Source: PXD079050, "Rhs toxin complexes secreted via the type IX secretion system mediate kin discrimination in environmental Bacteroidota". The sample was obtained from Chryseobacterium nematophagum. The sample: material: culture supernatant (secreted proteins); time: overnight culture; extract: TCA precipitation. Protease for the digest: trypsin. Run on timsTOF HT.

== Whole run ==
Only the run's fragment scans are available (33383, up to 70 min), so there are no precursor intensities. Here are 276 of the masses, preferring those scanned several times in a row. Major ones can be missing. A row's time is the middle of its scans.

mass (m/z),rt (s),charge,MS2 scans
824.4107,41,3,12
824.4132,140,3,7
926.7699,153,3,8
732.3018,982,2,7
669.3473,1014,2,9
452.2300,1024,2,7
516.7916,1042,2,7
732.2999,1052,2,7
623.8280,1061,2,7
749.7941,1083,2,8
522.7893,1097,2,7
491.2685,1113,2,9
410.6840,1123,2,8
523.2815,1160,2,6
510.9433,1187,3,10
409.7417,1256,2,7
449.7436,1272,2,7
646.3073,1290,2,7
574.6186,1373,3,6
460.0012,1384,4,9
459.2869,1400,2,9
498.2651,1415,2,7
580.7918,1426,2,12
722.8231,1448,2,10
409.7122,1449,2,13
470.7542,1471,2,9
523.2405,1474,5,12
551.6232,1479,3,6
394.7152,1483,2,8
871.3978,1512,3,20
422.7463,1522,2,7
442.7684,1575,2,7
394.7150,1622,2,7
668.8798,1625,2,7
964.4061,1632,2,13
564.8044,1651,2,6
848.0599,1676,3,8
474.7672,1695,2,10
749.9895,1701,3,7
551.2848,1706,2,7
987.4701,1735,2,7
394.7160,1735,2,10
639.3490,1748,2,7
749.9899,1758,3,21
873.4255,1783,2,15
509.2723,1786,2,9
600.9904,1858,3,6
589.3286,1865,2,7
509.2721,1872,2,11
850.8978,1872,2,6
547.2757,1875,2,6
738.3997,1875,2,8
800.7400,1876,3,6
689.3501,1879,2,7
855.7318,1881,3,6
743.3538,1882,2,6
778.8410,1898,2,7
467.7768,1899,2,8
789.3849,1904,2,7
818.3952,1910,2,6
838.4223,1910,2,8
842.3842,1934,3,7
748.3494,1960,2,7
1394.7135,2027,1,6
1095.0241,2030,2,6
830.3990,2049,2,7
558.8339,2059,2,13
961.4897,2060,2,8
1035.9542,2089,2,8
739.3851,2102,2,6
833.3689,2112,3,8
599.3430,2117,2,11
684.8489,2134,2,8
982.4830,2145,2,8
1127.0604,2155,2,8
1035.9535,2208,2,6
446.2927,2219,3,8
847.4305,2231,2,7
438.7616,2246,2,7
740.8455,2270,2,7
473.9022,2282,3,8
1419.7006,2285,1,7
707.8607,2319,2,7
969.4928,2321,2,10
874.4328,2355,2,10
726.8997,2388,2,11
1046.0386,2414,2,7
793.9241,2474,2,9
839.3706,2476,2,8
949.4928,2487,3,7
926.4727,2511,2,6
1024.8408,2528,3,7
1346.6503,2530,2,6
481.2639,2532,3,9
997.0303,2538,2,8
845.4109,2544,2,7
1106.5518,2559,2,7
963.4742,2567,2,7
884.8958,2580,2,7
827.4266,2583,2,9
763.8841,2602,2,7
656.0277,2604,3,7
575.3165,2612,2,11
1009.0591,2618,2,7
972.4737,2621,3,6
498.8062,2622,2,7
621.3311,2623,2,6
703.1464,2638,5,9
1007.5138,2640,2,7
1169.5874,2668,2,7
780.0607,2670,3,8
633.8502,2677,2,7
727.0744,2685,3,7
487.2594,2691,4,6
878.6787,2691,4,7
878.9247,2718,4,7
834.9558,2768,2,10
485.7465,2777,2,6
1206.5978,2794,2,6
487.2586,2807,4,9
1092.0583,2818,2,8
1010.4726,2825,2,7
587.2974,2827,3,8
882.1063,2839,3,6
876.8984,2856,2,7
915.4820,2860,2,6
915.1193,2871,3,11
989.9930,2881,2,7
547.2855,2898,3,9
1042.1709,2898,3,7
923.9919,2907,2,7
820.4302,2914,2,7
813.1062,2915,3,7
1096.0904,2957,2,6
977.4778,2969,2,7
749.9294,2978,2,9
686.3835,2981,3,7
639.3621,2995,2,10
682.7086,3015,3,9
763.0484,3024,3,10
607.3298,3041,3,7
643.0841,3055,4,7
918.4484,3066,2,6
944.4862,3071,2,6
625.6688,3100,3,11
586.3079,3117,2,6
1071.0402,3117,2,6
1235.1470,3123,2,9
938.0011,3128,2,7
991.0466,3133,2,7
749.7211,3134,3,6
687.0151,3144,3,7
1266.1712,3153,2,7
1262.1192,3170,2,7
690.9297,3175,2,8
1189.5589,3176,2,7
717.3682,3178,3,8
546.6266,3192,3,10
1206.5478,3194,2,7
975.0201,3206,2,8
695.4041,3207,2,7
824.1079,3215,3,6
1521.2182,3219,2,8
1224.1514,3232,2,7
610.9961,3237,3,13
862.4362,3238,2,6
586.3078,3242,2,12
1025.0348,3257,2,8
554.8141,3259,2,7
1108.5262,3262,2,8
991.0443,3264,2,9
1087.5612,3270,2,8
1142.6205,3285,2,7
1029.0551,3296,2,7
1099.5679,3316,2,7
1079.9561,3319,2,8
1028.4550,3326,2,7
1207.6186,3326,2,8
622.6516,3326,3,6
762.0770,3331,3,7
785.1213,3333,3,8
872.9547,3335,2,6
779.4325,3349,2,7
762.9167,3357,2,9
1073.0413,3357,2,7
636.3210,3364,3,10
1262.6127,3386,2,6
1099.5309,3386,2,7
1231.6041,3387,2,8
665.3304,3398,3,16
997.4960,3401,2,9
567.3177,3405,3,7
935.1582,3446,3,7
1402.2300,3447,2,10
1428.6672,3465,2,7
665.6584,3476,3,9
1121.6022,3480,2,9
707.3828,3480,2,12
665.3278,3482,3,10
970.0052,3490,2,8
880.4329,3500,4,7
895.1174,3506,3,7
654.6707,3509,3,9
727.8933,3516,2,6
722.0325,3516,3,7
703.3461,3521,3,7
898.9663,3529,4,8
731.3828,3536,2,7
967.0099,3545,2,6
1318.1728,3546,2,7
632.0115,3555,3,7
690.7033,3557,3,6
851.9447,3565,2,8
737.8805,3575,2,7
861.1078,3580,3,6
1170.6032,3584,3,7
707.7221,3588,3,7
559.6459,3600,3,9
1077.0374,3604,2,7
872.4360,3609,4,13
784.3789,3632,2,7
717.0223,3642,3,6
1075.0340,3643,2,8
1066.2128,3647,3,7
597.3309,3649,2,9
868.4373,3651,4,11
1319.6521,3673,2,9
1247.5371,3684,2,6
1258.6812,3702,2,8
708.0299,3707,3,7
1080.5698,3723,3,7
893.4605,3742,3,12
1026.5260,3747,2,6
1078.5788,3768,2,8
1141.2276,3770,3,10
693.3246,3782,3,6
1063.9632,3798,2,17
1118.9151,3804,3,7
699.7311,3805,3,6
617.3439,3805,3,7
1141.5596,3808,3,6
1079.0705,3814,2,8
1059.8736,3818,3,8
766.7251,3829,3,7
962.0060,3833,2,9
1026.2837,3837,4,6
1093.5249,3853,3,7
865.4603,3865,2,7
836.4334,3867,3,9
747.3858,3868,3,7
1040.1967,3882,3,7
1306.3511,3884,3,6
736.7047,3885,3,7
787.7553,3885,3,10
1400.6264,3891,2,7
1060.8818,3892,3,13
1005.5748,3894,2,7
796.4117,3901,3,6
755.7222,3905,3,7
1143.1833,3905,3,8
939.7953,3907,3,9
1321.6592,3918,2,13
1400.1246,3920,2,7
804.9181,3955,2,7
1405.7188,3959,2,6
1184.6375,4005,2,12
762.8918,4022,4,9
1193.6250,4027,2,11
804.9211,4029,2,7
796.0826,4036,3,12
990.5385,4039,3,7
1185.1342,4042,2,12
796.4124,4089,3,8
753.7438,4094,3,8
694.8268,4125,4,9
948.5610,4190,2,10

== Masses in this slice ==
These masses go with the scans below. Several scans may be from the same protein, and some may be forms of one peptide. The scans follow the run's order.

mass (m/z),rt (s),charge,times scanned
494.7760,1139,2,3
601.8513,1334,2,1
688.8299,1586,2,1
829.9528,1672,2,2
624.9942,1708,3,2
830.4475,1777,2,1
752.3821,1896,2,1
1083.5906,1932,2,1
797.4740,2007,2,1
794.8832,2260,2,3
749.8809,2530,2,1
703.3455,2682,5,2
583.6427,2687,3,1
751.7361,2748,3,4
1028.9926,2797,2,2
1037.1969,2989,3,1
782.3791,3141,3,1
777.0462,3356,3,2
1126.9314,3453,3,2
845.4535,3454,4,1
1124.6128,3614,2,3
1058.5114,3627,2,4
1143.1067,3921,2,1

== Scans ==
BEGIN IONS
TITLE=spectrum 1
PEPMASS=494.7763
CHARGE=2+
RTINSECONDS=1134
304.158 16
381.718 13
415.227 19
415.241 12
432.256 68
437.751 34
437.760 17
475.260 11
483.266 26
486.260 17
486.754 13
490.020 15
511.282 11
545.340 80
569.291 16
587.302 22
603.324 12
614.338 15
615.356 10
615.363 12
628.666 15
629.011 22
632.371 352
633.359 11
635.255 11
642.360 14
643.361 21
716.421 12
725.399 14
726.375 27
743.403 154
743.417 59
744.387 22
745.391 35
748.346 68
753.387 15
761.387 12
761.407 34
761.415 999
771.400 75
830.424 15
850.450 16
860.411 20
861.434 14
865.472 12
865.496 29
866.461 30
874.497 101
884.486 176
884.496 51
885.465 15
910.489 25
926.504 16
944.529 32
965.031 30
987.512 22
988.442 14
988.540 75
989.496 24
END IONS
Putative peptide: NIESIKER
ID confidence: very high, 99%
Protein: Enoyl-CoA hydratase/isomerase family protein (D1632_04630, A0A3M7LEP0)
Identified fragments:
* 304.16 = y2
* 432.26 = y3
* 545.34 = y4
* 632.37 = y5
* 761.42 = y6
* 874.50 = y7
* 437.75 = y7^2
* 415.23 = y3-NH3
* 743.40 = y6-H2O
* 744.39 = y6-NH3
* 486.26 = parent-NH3^2
* 988.54 = parent

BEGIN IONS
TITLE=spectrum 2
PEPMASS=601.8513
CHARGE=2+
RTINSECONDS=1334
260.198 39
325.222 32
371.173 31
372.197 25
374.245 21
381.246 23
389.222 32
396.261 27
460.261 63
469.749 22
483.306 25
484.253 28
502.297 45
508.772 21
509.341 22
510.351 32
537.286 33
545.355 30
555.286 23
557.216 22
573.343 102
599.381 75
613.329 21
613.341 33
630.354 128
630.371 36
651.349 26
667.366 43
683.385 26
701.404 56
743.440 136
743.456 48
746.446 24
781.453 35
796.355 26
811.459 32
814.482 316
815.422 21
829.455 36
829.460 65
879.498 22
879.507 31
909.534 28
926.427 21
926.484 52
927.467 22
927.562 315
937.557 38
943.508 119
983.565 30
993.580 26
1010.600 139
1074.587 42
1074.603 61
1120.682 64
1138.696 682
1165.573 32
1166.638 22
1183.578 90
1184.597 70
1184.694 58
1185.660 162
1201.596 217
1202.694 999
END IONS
Putative peptide: M[+15.9949]AKIIGIANQK
ID confidence: very high, 98%
Protein: ParA family protein (D1631_14660, A0A3M7THP7)
Identified fragments:
* 389.22 = y3
* 630.35 = y6
* 743.44 = y7
* 460.26 = b4
* 573.34 = b5
* 630.37 = b6
* 743.46 = b7
* 814.48 = b8
* 613.33 = y6-NH3
* 396.26 = b4-CH4SO
* 613.34 = b6-NH3
* 1202.69 = parent

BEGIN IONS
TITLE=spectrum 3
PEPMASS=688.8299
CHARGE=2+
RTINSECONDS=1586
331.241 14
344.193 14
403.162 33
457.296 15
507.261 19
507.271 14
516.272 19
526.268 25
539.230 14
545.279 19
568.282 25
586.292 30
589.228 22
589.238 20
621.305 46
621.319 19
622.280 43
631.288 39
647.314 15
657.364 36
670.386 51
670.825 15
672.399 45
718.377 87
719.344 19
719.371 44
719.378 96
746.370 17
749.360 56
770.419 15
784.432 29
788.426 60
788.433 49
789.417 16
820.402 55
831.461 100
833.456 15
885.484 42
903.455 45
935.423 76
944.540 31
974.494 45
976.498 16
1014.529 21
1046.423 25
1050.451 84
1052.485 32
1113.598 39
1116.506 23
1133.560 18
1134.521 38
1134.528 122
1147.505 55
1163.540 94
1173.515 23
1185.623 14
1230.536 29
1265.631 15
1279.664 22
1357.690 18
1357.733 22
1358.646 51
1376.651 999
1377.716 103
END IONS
Putative peptide: VNLDDAQNC[+57.0215]VTK
ID confidence: high, 90%
Protein: PKD domain-containing protein (D1632_14935, A0A3M7LBM7)
Identified fragments:
* 507.26 = y4
* 621.31 = y5
* 749.36 = y6
* 820.40 = y7
* 935.42 = y8
* 1050.45 = y9
* 1163.54 = y10
* 1230.54 = b11
* 1376.65 = parent

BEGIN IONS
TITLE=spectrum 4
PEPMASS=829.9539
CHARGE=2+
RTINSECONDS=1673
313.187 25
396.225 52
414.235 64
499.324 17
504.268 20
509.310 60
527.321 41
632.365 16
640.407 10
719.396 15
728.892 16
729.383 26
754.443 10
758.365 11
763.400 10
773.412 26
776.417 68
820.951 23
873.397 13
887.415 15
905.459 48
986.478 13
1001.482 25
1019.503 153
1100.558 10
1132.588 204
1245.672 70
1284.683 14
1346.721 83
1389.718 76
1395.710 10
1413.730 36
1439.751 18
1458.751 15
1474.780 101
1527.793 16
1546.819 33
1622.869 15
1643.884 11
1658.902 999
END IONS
Putative peptide: LAQTILNEGSKEEVK
ID confidence: very high, 99%
Protein: Enoyl-CoA hydratase/isomerase family protein (D1632_04630, A0A3M7LEP0)
Identified fragments:
* 504.27 = y4
* 632.37 = y5
* 719.40 = y6
* 776.42 = y7
* 905.46 = y8
* 1019.50 = y9
* 1132.59 = y10
* 1245.67 = y11
* 1346.72 = y12
* 1474.78 = y13
* 773.41 = y14^2
* 313.19 = b3
* 414.24 = b4
* 527.32 = b5
* 640.41 = b6
* 754.44 = b7
* 1284.68 = b12
* 1413.73 = b13
* 728.89 = y13-H2O^2
* 729.38 = y13-NH3^2
* 1527.79 = y14-H2O
* 396.23 = b4-H2O
* 509.31 = b5-H2O
* 1395.71 = b13-H2O
* 499.32 = a5
* 820.95 = parent-H2O^2
* 1658.90 = parent

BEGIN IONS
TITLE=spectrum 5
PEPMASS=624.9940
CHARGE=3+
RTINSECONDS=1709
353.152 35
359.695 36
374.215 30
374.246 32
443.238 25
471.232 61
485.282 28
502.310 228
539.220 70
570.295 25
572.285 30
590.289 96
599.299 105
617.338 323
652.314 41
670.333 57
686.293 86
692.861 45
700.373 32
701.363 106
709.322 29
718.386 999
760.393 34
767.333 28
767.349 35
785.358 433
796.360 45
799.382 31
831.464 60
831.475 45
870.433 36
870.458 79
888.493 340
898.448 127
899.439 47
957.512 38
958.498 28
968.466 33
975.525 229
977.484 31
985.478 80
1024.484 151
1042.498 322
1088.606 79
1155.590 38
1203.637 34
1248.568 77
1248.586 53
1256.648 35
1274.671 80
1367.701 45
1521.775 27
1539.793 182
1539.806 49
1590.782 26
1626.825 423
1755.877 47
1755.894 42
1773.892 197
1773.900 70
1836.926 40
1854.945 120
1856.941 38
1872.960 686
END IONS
Putative peptide: unassigned

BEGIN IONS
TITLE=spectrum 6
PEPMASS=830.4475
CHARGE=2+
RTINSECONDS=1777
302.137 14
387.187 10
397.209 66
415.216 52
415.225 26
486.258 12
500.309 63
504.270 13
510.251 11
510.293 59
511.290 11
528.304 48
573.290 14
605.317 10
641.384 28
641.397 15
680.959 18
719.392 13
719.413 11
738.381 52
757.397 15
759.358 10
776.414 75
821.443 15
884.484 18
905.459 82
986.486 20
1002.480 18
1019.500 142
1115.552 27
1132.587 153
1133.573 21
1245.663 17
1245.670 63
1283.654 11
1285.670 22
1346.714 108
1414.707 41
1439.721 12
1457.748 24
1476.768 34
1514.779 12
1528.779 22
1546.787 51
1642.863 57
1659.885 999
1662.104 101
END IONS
Compared with scan 4, the neutral mass is about 0.99 Da heavier. Shared peaks include scan 4's y4, y6, y7, y8, y9, y10, y11 and y12. Moved by the same mass: that scan's b4 to 415.22, b5 to 528.30, b6 to 641.38, b12 to 1285.67, b13 to 1414.71.
Putative peptide: LAQ[+0.9840]TILNEGSKEEVK
ID confidence: very high, 99%
Protein: Enoyl-CoA hydratase/isomerase family protein (D1632_04630, A0A3M7LEP0)
Identified fragments:
* 504.27 = y4
* 719.39 = y6
* 776.41 = y7
* 905.46 = y8
* 1019.50 = y9
* 510.25 = y9^2
* 1132.59 = y10
* 1245.67 = y11
* 1346.71 = y12
* 738.38 = y13^2
* 1546.79 = y14
* 415.22 = b4
* 528.30 = b5
* 641.38 = b6
* 884.48 = b8
* 1285.67 = b12
* 1414.71 = b13
* 757.40 = b14^2
* 486.26 = y4-H2O
* 1002.48 = y9-NH3
* 1115.55 = y10-NH3
* 1457.75 = y13-H2O
* 1528.78 = y14-H2O
* 397.21 = b4-H2O
* 510.29 = b5-H2O
* 500.31 = a5
* 821.44 = parent-H2O^2
* 1659.89 = parent
* 302.14 = internal-AQ[+0.9840]T
* 387.19 = internal-KEE

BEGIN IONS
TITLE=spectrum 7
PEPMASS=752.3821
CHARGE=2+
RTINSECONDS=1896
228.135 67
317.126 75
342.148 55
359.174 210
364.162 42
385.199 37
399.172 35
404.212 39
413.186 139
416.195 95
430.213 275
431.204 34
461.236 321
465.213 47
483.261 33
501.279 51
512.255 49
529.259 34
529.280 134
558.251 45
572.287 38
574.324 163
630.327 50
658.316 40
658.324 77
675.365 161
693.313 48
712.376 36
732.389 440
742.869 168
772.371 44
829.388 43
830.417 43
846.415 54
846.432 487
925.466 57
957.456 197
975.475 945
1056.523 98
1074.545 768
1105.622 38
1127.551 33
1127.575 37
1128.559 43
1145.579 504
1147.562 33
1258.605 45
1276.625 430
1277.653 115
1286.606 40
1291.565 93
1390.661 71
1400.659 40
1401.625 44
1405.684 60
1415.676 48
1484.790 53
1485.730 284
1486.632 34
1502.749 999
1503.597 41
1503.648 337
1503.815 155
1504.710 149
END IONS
Putative peptide: LNMAVENGTLGQEK
ID confidence: very high, 99%
Protein: 2,3-bisphosphoglycerate-independent phosphoglycerate mutase (gpmI, A0A3M7LCH8)
Identified fragments:
* 404.21 = y3
* 461.24 = y4
* 574.32 = y5
* 675.37 = y6
* 732.39 = y7
* 846.43 = y8
* 975.48 = y9
* 1074.55 = y10
* 1145.58 = y11
* 1276.63 = y12
* 1390.66 = y13
* 228.14 = b2
* 359.17 = b3
* 430.21 = b4
* 529.28 = b5
* 658.32 = b6
* 772.37 = b7
* 829.39 = b8
* 957.46 = y9-H2O
* 1056.52 = y10-H2O
* 529.26 = y10-NH3^2
* 1127.58 = y11-H2O
* 1128.56 = y11-NH3
* 1258.61 = y12-H2O
* 342.15 = b3-NH3
* 413.19 = b4-NH3
* 512.26 = b5-NH3
* 630.33 = a6
* 317.13 = internal-NMA
* 416.20 = internal-NMAV

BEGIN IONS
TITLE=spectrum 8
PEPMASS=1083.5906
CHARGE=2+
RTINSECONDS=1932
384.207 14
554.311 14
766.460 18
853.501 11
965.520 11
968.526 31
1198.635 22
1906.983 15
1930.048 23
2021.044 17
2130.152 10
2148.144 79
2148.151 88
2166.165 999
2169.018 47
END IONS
Putative peptide: VHFIGLVSN[+0.9840]GGVHSHINHLK
ID confidence: high, 90%
Protein: 2,3-bisphosphoglycerate-independent phosphoglycerate mutase (gpmI, A0A3M7LCH8)
Identified fragments:
* 1198.64 = y11
* 1930.05 = y18
* 965.52 = y18^2
* 384.21 = b3
* 554.31 = b5
* 766.46 = b7
* 853.50 = b8
* 968.53 = b9
* 1906.98 = b18
* 2166.17 = parent

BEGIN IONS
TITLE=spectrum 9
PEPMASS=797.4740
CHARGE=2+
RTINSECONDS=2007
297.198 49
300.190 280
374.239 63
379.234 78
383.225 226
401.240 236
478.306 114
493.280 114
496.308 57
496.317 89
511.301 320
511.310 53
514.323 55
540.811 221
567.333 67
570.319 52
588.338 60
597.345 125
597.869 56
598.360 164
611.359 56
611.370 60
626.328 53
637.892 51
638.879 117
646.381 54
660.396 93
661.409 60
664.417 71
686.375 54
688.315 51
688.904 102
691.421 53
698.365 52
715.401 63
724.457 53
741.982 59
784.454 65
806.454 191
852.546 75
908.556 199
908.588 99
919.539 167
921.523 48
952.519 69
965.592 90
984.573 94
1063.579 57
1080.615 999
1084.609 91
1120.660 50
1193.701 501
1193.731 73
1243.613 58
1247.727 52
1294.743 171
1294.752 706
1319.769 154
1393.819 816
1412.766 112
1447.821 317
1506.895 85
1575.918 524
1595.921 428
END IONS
Putative peptide: unassigned

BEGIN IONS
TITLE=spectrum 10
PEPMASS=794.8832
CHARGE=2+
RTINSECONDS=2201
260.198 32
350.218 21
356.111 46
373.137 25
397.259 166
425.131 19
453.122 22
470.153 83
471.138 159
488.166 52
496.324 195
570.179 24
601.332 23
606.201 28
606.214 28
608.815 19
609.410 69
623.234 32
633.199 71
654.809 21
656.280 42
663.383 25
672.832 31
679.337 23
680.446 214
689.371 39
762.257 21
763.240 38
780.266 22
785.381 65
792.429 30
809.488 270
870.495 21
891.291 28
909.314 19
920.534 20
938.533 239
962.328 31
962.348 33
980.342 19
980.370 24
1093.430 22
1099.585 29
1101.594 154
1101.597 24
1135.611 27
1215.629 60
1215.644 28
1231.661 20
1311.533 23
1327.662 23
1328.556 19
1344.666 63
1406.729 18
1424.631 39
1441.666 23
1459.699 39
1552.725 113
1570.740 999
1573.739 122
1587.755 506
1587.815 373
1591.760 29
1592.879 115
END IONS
Putative peptide: no reliable match

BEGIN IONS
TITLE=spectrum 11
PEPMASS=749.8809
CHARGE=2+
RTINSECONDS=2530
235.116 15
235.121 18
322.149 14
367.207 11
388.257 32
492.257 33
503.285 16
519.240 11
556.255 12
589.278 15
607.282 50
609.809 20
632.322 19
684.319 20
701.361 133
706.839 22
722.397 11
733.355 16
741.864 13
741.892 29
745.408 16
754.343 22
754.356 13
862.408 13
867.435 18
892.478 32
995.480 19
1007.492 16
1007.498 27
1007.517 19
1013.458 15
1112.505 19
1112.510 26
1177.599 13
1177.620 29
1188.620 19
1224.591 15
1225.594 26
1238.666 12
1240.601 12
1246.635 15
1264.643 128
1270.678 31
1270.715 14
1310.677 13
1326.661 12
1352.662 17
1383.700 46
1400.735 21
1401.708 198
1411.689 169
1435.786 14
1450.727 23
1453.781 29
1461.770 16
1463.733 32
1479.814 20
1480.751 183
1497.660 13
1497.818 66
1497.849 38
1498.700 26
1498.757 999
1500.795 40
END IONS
Putative peptide: PHSGIDFIEDLQK
ID confidence: very high, 99%
Protein: 2,3-bisphosphoglycerate-independent phosphoglycerate mutase (gpmI, A0A3M7LCH8)
Identified fragments:
* 388.26 = y3
* 503.29 = y4
* 632.32 = y5
* 745.41 = y6
* 892.48 = y7
* 1007.50 = y8
* 1177.62 = y10
* 1264.64 = y11
* 1401.71 = y12
* 701.36 = y12^2
* 235.12 = b2
* 322.15 = b3
* 492.26 = b5
* 607.28 = b6
* 754.36 = b7
* 867.44 = b8
* 556.26 = b10^2
* 1224.59 = b11
* 1352.66 = b12
* 1246.64 = y11-H2O
* 1383.70 = y12-H2O
* 589.28 = b6-H2O
* 1498.76 = parent

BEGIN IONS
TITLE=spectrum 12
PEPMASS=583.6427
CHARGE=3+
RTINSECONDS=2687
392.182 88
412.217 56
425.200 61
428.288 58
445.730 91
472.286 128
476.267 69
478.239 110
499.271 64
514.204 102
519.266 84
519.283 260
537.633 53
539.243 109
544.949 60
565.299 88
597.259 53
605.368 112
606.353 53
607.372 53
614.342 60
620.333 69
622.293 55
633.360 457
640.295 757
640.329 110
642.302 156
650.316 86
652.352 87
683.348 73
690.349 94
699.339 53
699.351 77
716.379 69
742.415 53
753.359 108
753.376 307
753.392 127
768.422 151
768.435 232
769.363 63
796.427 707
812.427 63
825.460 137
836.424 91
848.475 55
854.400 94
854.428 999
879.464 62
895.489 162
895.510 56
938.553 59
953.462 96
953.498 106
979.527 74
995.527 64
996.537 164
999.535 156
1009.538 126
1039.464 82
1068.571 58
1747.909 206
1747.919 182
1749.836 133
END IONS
Putative peptide: KLDLYYVTLTNYDK
ID confidence: very high, 99%
Protein: 2,3-bisphosphoglycerate-independent phosphoglycerate mutase (gpmI, A0A3M7LCH8)
Identified fragments:
* 425.20 = y3
* 539.24 = y4
* 640.30 = y5
* 753.38 = y6
* 854.43 = y7
* 953.50 = y8
* 633.36 = b5
* 796.43 = b6
* 895.49 = b7
* 996.54 = b8
* 622.29 = y5-H2O
* 836.42 = y7-H2O
* 979.53 = b8-NH3
* 605.37 = a5
* 392.18 = internal-DLY

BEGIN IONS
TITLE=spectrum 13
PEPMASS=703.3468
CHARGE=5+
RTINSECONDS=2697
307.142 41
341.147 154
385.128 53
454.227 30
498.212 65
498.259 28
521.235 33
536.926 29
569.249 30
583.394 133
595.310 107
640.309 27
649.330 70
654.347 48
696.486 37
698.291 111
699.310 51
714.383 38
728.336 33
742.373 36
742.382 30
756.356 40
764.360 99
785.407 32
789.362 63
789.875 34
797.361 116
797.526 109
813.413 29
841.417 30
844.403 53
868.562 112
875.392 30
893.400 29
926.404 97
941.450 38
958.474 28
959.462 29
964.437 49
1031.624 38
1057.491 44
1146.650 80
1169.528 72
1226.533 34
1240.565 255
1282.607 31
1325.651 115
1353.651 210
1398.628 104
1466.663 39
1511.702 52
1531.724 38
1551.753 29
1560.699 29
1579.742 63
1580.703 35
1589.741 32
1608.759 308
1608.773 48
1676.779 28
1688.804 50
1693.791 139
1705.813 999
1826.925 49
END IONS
Putative peptide: not identified
Part of the spectrum fits: SHC[+57.0215]IAEVEKDAIPENLPPLTADFAEDKDVC[+57.0215]K/5 at m/z 703.14, with y2 307.14, b3 385.13, b4 498.21, y4 521.24, b5 569.25, y5 649.33, b6 698.29, y6 764.36, b7 797.36, y7 893.40, b8 926.40, y8 964.44, b10 1169.53, y10 1226.53, b11 1240.57, b12 1353.65, y12 1398.63, y13 1511.70, b14 1579.74, y14 1608.76, b15 1693.79, y15 1705.81

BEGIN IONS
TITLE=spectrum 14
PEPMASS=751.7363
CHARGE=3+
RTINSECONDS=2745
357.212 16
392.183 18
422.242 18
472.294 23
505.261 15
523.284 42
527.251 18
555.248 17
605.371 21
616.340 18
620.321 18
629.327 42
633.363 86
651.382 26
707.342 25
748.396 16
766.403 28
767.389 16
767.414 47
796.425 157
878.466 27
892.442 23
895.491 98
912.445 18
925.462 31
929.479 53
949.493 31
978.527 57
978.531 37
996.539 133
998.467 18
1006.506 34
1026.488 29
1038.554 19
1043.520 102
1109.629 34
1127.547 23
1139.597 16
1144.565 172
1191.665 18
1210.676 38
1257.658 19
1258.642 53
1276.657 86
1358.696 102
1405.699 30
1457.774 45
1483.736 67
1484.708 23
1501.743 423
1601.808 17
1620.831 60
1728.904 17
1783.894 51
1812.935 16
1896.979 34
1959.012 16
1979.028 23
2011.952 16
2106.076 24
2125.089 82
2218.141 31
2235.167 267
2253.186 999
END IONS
Against scan 12, this peptide measures about 504.28 Da heavier. Recurring here: that scan's b5, b6, b7 and b8. Moved by the same mass: scan 12's y3 to 929.48 (y7 here), y4 to 1043.52 (y8 here), y5 to 1144.57 (y9 here), y6 to 1257.66 (y10 here), y7 to 1358.70 (y11 here).
Putative peptide: KLDLYYVTLTNYDKTFQK
ID confidence: very high, 99%
Protein: 2,3-bisphosphoglycerate-independent phosphoglycerate mutase (gpmI, A0A3M7LCH8)
Identified fragments:
* 422.24 = y3
* 523.28 = y4
* 651.38 = y5
* 766.40 = y6
* 929.48 = y7
* 1043.52 = y8
* 1144.57 = y9
* 1257.66 = y10
* 629.33 = y10^2
* 1358.70 = y11
* 1457.77 = y12
* 1620.83 = y13
* 1783.89 = y14
* 892.44 = y14^2
* 1896.98 = y15
* 1006.51 = y16^2
* 2125.09 = y17
* 357.21 = b3
* 633.36 = b5
* 796.43 = b6
* 895.49 = b7
* 996.54 = b8
* 1109.63 = b9
* 1210.68 = b10
* 1979.03 = b16
* 748.40 = y6-H2O
* 912.45 = y7-NH3
* 1026.49 = y8-NH3
* 1127.55 = y9-NH3
* 620.32 = y10-H2O^2
* 616.34 = b5-NH3
* 878.47 = b7-NH3
* 978.53 = b8-H2O
* 605.37 = a5
* 2253.19 = parent
* 392.18 = internal-DLY
* 527.25 = internal-YYVT
* 555.25 = internal-DLYY

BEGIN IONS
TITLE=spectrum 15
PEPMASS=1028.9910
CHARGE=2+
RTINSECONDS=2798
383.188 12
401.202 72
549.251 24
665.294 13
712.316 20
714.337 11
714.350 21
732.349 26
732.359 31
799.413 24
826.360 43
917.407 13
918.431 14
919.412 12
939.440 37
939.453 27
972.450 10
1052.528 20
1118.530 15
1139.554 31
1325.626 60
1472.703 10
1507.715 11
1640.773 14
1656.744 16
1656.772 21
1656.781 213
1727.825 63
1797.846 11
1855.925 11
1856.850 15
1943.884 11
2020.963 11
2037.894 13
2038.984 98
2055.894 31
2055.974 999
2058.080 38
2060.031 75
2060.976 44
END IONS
Putative peptide: LSEAPSFGESILNYDAESK
ID confidence: very high, 99%
Protein: ParA family protein (D1631_14660, A0A3M7THP7)
Identified fragments:
* 549.25 = y5
* 712.32 = y6
* 826.36 = y7
* 939.44 = y8
* 1052.53 = y9
* 1139.55 = y10
* 1325.63 = y12
* 1472.70 = y13
* 1656.77 = y15
* 1727.83 = y16
* 1856.85 = y17
* 1943.88 = y18
* 972.45 = y18^2
* 401.20 = b4
* 732.36 = b7
* 918.43 = b9
* 1118.53 = b11
* 383.19 = b4-H2O
* 714.35 = b7-H2O

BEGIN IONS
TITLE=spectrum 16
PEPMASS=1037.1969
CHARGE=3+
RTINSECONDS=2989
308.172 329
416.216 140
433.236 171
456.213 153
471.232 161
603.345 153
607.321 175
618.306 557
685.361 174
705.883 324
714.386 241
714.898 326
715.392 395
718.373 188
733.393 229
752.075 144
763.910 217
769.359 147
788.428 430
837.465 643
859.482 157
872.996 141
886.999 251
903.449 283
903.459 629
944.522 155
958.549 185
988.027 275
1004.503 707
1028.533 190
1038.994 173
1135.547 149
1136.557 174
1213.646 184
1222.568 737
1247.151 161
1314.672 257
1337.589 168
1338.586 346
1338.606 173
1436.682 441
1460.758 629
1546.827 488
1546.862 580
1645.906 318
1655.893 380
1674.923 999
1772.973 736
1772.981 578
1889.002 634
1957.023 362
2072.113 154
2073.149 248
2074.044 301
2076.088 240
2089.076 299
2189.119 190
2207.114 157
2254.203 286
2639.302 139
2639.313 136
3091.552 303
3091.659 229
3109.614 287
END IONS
Putative peptide: AVHYFIKPQETLFVVDSMTGQDAVNTAK
ID confidence: very high, 99%
Protein: Signal recognition particle protein (ffh, A0A3M7L6I7)
Identified fragments:
* 433.24 = y4
* 603.35 = y6
* 718.37 = y7
* 903.45 = y9
* 1004.50 = y10
* 1135.55 = y11
* 1222.57 = y12
* 1337.59 = y13
* 1436.68 = y14
* 2639.31 = y24
* 308.17 = b3
* 471.23 = b4
* 618.31 = b5
* 859.48 = b7
* 1213.65 = b10
* 607.32 = b10^2
* 1314.67 = b11
* 714.39 = b12^2
* 837.47 = b14^2
* 1772.97 = b15
* 887.00 = b15^2
* 944.52 = b16^2
* 988.03 = b17^2
* 2207.11 = b19
* 416.22 = y4-NH3
* 705.88 = b12-NH3^2
* 1655.89 = b14-H2O
* 1957.02 = b17-H2O
* 2089.08 = b18-NH3
* 2189.12 = b19-H2O
* 1136.56 = y11 13C

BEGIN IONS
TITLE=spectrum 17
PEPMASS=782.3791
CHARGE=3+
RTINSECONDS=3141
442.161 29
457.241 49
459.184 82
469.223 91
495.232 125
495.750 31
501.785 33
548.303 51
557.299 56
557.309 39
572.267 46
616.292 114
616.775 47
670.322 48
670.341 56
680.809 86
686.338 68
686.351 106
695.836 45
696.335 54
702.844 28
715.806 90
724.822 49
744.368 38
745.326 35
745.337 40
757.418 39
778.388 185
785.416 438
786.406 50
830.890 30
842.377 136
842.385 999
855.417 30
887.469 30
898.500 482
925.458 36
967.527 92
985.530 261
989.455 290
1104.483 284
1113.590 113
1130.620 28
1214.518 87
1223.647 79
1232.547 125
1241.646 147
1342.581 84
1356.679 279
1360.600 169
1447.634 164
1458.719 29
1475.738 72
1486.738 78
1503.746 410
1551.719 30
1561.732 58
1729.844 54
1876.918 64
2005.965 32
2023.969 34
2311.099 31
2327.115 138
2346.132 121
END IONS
Putative peptide: GREITEVLSQQDFPEFFM[+15.9949]R
ID confidence: very high, 99%
Protein: 2,3-bisphosphoglycerate-independent phosphoglycerate mutase (gpmI, A0A3M7LCH8)
Identified fragments:
* 469.22 = y3
* 616.29 = y4
* 745.34 = y5
* 842.39 = y6
* 989.46 = y7
* 495.23 = y7^2
* 1104.48 = y8
* 1232.55 = y9
* 616.78 = y9^2
* 1360.60 = y10
* 680.81 = y10^2
* 1447.63 = y11
* 557.31 = b5
* 686.35 = b6
* 785.42 = b7
* 898.50 = b8
* 985.53 = b9
* 1113.59 = b10
* 557.30 = b10^2
* 1241.65 = b11
* 1356.68 = b12
* 1503.75 = b13
* 1729.84 = b15
* 1876.92 = b16
* 2023.97 = b17
* 778.39 = y6-CH4SO
* 925.46 = y7-CH4SO
* 1342.58 = y10-H2O
* 715.81 = y11-NH3^2
* 967.53 = b9-H2O
* 1223.65 = b11-H2O
* 2005.97 = b17-H2O
* 757.42 = a7
* 457.24 = internal-LSQQ
* 459.18 = internal-SQQD

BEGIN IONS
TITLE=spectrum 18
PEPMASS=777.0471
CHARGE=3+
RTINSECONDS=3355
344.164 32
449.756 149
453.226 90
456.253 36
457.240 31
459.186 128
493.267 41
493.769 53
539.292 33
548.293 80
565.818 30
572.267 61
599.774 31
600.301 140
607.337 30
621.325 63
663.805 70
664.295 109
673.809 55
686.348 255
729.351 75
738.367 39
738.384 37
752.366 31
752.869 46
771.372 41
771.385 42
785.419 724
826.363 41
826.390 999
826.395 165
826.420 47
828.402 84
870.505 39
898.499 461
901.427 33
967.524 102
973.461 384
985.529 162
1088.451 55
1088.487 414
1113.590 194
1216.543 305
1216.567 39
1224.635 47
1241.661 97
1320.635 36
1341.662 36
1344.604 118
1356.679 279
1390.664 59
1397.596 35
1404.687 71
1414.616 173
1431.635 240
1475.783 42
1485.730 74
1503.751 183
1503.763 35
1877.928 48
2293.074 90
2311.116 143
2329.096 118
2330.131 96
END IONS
Compared with scan 17, the neutral mass is about 16.00 Da lighter. Shared peaks include scan 17's b6, b7, b8, b9, b10, b11, b12 and b13. Moved by the same mass: scan 17's y3 to 453.23, y4 to 600.30, y5 to 729.35, y6 to 826.39, y7 to 973.46.
Putative peptide: GREITEVLSQQDFPEFFMR
ID confidence: very high, 99%
Protein: 2,3-bisphosphoglycerate-independent phosphoglycerate mutase (gpmI, A0A3M7LCH8)
Identified fragments:
* 453.23 = y3
* 600.30 = y4
* 729.35 = y5
* 826.39 = y6
* 973.46 = y7
* 1088.49 = y8
* 1216.54 = y9
* 1344.60 = y10
* 1431.64 = y11
* 456.25 = b4
* 686.35 = b6
* 785.42 = b7
* 898.50 = b8
* 449.76 = b8^2
* 985.53 = b9
* 493.27 = b9^2
* 1113.59 = b10
* 1241.66 = b11
* 621.33 = b11^2
* 1356.68 = b12
* 1503.75 = b13
* 752.37 = b13^2
* 599.77 = y9-H2O^2
* 663.81 = y10-H2O^2
* 664.30 = y10-NH3^2
* 1414.62 = y11-NH3
* 539.29 = b5-H2O
* 967.52 = b9-H2O
* 548.29 = b10-H2O^2
* 1224.64 = b11-NH3
* 1485.73 = b13-H2O
* 870.51 = a8
* 771.37 = parent-NH3^3
* 457.24 = internal-LSQQ
* 459.19 = internal-SQQD
* 752.87 = b13^2 13C

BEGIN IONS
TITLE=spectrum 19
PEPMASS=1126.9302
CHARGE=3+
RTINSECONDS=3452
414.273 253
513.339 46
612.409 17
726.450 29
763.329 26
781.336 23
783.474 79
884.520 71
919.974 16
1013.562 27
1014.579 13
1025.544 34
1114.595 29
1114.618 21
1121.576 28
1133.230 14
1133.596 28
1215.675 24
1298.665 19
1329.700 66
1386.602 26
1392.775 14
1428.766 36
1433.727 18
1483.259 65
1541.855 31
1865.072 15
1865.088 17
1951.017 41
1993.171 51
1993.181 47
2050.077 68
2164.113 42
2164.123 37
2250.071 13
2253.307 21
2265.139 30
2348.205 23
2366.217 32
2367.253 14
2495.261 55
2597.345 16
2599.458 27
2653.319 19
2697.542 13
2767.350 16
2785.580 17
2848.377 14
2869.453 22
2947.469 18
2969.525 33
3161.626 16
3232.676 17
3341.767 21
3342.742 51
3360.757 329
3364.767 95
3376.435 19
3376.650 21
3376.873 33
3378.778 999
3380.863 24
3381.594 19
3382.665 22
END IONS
Putative peptide: TSYNESVTDEFIKPIILVNTTETGNVVPVAK
ID confidence: very high, 99%
Protein: 2,3-bisphosphoglycerate-independent phosphoglycerate mutase (gpmI, A0A3M7LCH8)
Identified fragments:
* 414.27 = y4
* 513.34 = y5
* 612.41 = y6
* 726.45 = y7
* 783.47 = y8
* 884.52 = y9
* 1013.56 = y10
* 1114.62 = y11
* 1215.68 = y12
* 1329.70 = y13
* 1428.77 = y14
* 1541.86 = y15
* 1865.07 = y18
* 1993.17 = y19
* 2253.31 = y21
* 2697.54 = y25
* 1392.78 = y26^2
* 781.34 = b7
* 1386.60 = b12
* 1951.02 = b17
* 2050.08 = b18
* 1025.54 = b18^2
* 2164.11 = b19
* 2265.14 = b20
* 2366.22 = b21
* 2495.26 = b22
* 1298.67 = b23^2
* 2653.32 = b24
* 2767.35 = b25
* 1433.73 = b26^2
* 1483.26 = b27^2
* 3161.63 = b29
* 3232.68 = b30
* 763.33 = b7-H2O
* 2348.21 = b21-H2O
* 2947.47 = b27-H2O
* 3378.78 = parent

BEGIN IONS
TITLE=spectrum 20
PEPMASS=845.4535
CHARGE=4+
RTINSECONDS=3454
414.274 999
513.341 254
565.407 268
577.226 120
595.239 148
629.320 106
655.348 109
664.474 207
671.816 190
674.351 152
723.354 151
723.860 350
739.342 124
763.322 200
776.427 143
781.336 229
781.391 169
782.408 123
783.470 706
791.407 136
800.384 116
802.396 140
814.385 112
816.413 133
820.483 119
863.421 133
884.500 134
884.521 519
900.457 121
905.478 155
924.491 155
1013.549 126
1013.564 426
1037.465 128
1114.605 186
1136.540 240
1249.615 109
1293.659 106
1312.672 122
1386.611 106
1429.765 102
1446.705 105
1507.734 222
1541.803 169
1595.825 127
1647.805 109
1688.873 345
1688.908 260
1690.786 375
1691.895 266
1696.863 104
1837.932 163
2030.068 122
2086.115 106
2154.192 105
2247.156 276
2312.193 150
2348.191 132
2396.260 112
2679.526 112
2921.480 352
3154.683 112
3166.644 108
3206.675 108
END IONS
The same neutral mass as scan 19, at another charge and at about the same time. The peaks in common include scan 19's b7, b12, y4, y5, y8, y9, y10 and y11.
Putative peptide: TSYNESVTDEFIKPIILVNTTETGNVVPVAK
ID confidence: high, 90%
Protein: 2,3-bisphosphoglycerate-independent phosphoglycerate mutase (gpmI, A0A3M7LCH8)
Identified fragments:
* 414.27 = y4
* 513.34 = y5
* 783.47 = y8
* 884.52 = y9
* 1013.56 = y10
* 1114.61 = y11
* 1595.83 = y29^2
* 595.24 = b5
* 781.34 = b7
* 1386.61 = b12
* 1837.93 = b16
* 1312.67 = y13-NH3
* 2679.53 = y25-H2O
* 577.23 = b5-H2O
* 763.32 = b7-H2O
* 2247.16 = b20-H2O
* 2348.19 = b21-H2O

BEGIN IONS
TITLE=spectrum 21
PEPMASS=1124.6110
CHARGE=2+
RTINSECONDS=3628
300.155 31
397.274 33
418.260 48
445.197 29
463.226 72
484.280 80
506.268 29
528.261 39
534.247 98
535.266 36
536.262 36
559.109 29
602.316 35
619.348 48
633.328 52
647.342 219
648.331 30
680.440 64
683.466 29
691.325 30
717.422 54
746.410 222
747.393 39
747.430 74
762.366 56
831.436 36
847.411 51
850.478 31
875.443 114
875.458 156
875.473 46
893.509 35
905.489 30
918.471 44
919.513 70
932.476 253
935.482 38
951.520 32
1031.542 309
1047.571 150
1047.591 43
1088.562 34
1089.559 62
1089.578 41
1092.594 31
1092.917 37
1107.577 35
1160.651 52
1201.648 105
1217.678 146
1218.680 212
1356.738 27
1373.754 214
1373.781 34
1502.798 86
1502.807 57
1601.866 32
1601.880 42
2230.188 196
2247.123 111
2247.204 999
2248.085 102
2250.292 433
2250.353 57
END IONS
Putative peptide: LAYDALVEGVGLQTTDALSAIK
ID confidence: very high, 99%
Protein: 2,3-bisphosphoglycerate-independent phosphoglycerate mutase (gpmI, A0A3M7LCH8)
Identified fragments:
* 717.42 = y7
* 919.51 = y9
* 1047.57 = y10
* 1160.65 = y11
* 1217.68 = y12
* 1373.75 = y14
* 1502.81 = y15
* 1601.88 = y16
* 893.51 = y18^2
* 463.23 = b4
* 647.34 = b6
* 746.41 = b7
* 875.46 = b8
* 932.48 = b9
* 1031.54 = b10
* 1088.56 = b11
* 1201.65 = b12
* 1356.74 = y14-NH3
* 619.35 = a6
* 300.16 = internal-DAL
* 1218.68 = y12 13C

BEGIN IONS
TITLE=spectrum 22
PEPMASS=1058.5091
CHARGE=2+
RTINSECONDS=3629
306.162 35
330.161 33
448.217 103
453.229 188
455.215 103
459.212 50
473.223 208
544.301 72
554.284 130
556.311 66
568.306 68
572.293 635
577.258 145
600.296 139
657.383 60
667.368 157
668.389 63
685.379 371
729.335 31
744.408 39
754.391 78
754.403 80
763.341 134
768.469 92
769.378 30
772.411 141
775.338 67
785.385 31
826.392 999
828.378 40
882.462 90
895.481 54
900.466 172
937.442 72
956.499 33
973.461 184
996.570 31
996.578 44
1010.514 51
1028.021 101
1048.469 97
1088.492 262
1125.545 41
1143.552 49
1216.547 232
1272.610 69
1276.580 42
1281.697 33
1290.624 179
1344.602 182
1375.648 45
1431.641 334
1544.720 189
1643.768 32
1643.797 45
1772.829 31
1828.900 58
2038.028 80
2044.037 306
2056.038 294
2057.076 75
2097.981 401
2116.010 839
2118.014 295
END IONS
Compared with scan 18, this peptide measures about 213.12 Da lighter. Shared peaks include scan 18's y4, y5, y6, y7, y8, y9, y10 and y11. Moved by the same mass: that scan's b6 to 473.22 (b4 here), b7 to 572.29 (b5 here), b8 to 685.38 (b6 here), b9 to 772.41 (b7 here), b10 to 900.47 (b8 here).
Putative peptide: EITEVLSQQDFPEFFMR
ID confidence: very high, 99%
Protein: 2,3-bisphosphoglycerate-independent phosphoglycerate mutase (gpmI, A0A3M7LCH8)
Identified fragments:
* 306.16 = y2
* 453.23 = y3
* 600.30 = y4
* 729.34 = y5
* 826.39 = y6
* 973.46 = y7
* 1088.49 = y8
* 1216.55 = y9
* 1344.60 = y10
* 1431.64 = y11
* 1544.72 = y12
* 1643.80 = y13
* 1772.83 = y14
* 937.44 = y15^2
* 473.22 = b4
* 572.29 = b5
* 685.38 = b6
* 772.41 = b7
* 900.47 = b8
* 1143.55 = b10
* 1290.62 = b11
* 455.22 = b4-H2O
* 554.28 = b5-H2O
* 667.37 = b6-H2O
* 754.40 = b7-H2O
* 882.46 = b8-H2O
* 1010.51 = b9-H2O
* 1125.55 = b10-H2O
* 1272.61 = b11-H2O
* 544.30 = a5
* 657.38 = a6
* 2116.01 = parent

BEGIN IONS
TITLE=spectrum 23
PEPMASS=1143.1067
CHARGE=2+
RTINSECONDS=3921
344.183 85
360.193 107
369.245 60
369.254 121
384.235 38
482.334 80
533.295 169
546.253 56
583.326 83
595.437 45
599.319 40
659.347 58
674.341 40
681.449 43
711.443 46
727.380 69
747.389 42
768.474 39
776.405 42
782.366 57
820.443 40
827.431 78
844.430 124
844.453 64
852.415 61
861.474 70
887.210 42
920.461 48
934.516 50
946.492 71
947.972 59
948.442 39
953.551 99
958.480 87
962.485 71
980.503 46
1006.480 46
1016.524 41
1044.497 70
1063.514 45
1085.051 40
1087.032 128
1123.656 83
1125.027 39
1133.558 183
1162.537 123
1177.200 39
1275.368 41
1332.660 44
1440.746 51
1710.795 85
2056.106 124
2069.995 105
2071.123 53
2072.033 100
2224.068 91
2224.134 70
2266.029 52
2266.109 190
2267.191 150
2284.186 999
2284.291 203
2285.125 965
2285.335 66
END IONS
Putative peptide: AILAILDGWGLGM[+15.9949]NPDVSAIDK
ID confidence: high, 90%
Protein: 2,3-bisphosphoglycerate-independent phosphoglycerate mutase (gpmI, A0A3M7LCH8)
Identified fragments:
* 533.30 = y5
* 747.39 = y7
* 844.43 = y8
* 958.48 = y9
* 1162.54 = y11
* 1332.66 = y13
* 369.25 = b4
* 482.33 = b5
* 953.55 = b9
* 1123.66 = b11

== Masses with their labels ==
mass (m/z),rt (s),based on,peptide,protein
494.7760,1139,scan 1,NIESIKER,Enoyl-CoA hydratase/isomerase family protein (A0A3M7LEP0)
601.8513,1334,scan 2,M[+15.9949]AKIIGIANQK,ParA family protein (A0A3M7THP7)
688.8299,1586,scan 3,VNLDDAQNC[+57.0215]VTK,PKD domain-containing protein (A0A3M7LBM7)
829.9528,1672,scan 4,LAQTILNEGSKEEVK,Enoyl-CoA hydratase/isomerase family protein (A0A3M7LEP0)
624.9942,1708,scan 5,unknown,-
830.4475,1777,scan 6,LAQ[+0.9840]TILNEGSKEEVK,Enoyl-CoA hydratase/isomerase family protein (A0A3M7LEP0)
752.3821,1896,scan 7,LNMAVENGTLGQEK,gpmI
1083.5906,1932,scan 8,VHFIGLVSN[+0.9840]GGVHSHINHLK,gpmI
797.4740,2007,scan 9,unknown,-
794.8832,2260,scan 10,unknown,-
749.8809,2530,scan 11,PHSGIDFIEDLQK,gpmI
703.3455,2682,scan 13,unknown,-
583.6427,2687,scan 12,KLDLYYVTLTNYDK,gpmI
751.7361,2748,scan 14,KLDLYYVTLTNYDKTFQK,gpmI
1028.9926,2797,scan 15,LSEAPSFGESILNYDAESK,ParA family protein (A0A3M7THP7)
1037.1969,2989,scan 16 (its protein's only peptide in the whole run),AVHYFIKPQETLFVVDSMTGQDAVNTAK,ffh (rests on one peptide)
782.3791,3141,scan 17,GREITEVLSQQDFPEFFM[+15.9949]R,gpmI
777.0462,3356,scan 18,GREITEVLSQQDFPEFFMR,gpmI
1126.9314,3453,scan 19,TSYNESVTDEFIKPIILVNTTETGNVVPVAK,gpmI
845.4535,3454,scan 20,TSYNESVTDEFIKPIILVNTTETGNVVPVAK,gpmI
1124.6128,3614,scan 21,LAYDALVEGVGLQTTDALSAIK,gpmI
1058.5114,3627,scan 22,EITEVLSQQDFPEFFMR,gpmI
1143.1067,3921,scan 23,AILAILDGWGLGM[+15.9949]NPDVSAIDK,gpmI

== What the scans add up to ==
- Scans 1, 4 and 6: 2 peptides of Enoyl-CoA hydratase/isomerase family protein (D1632_04630, A0A3M7LEP0). These scans cover residues 34-48 and 243-250 of its 254 residues.
- Scans 2 and 15: 2 peptides of ParA family protein (D1631_14660, A0A3M7THP7). These scans cover residues 1-11 and 217-235 of its 257 residues.
- Scans 7, 8, 11, 12, 14, 17, 18, 19, 20, 21, 22 and 23: 10 peptides of 2,3-bisphosphoglycerate-independent phosphoglycerate mutase (gpmI, A0A3M7LCH8). These scans cover residues 5-26, 81-94, 110-129, 157-169, 199-251 and 268-304 of its 513 residues.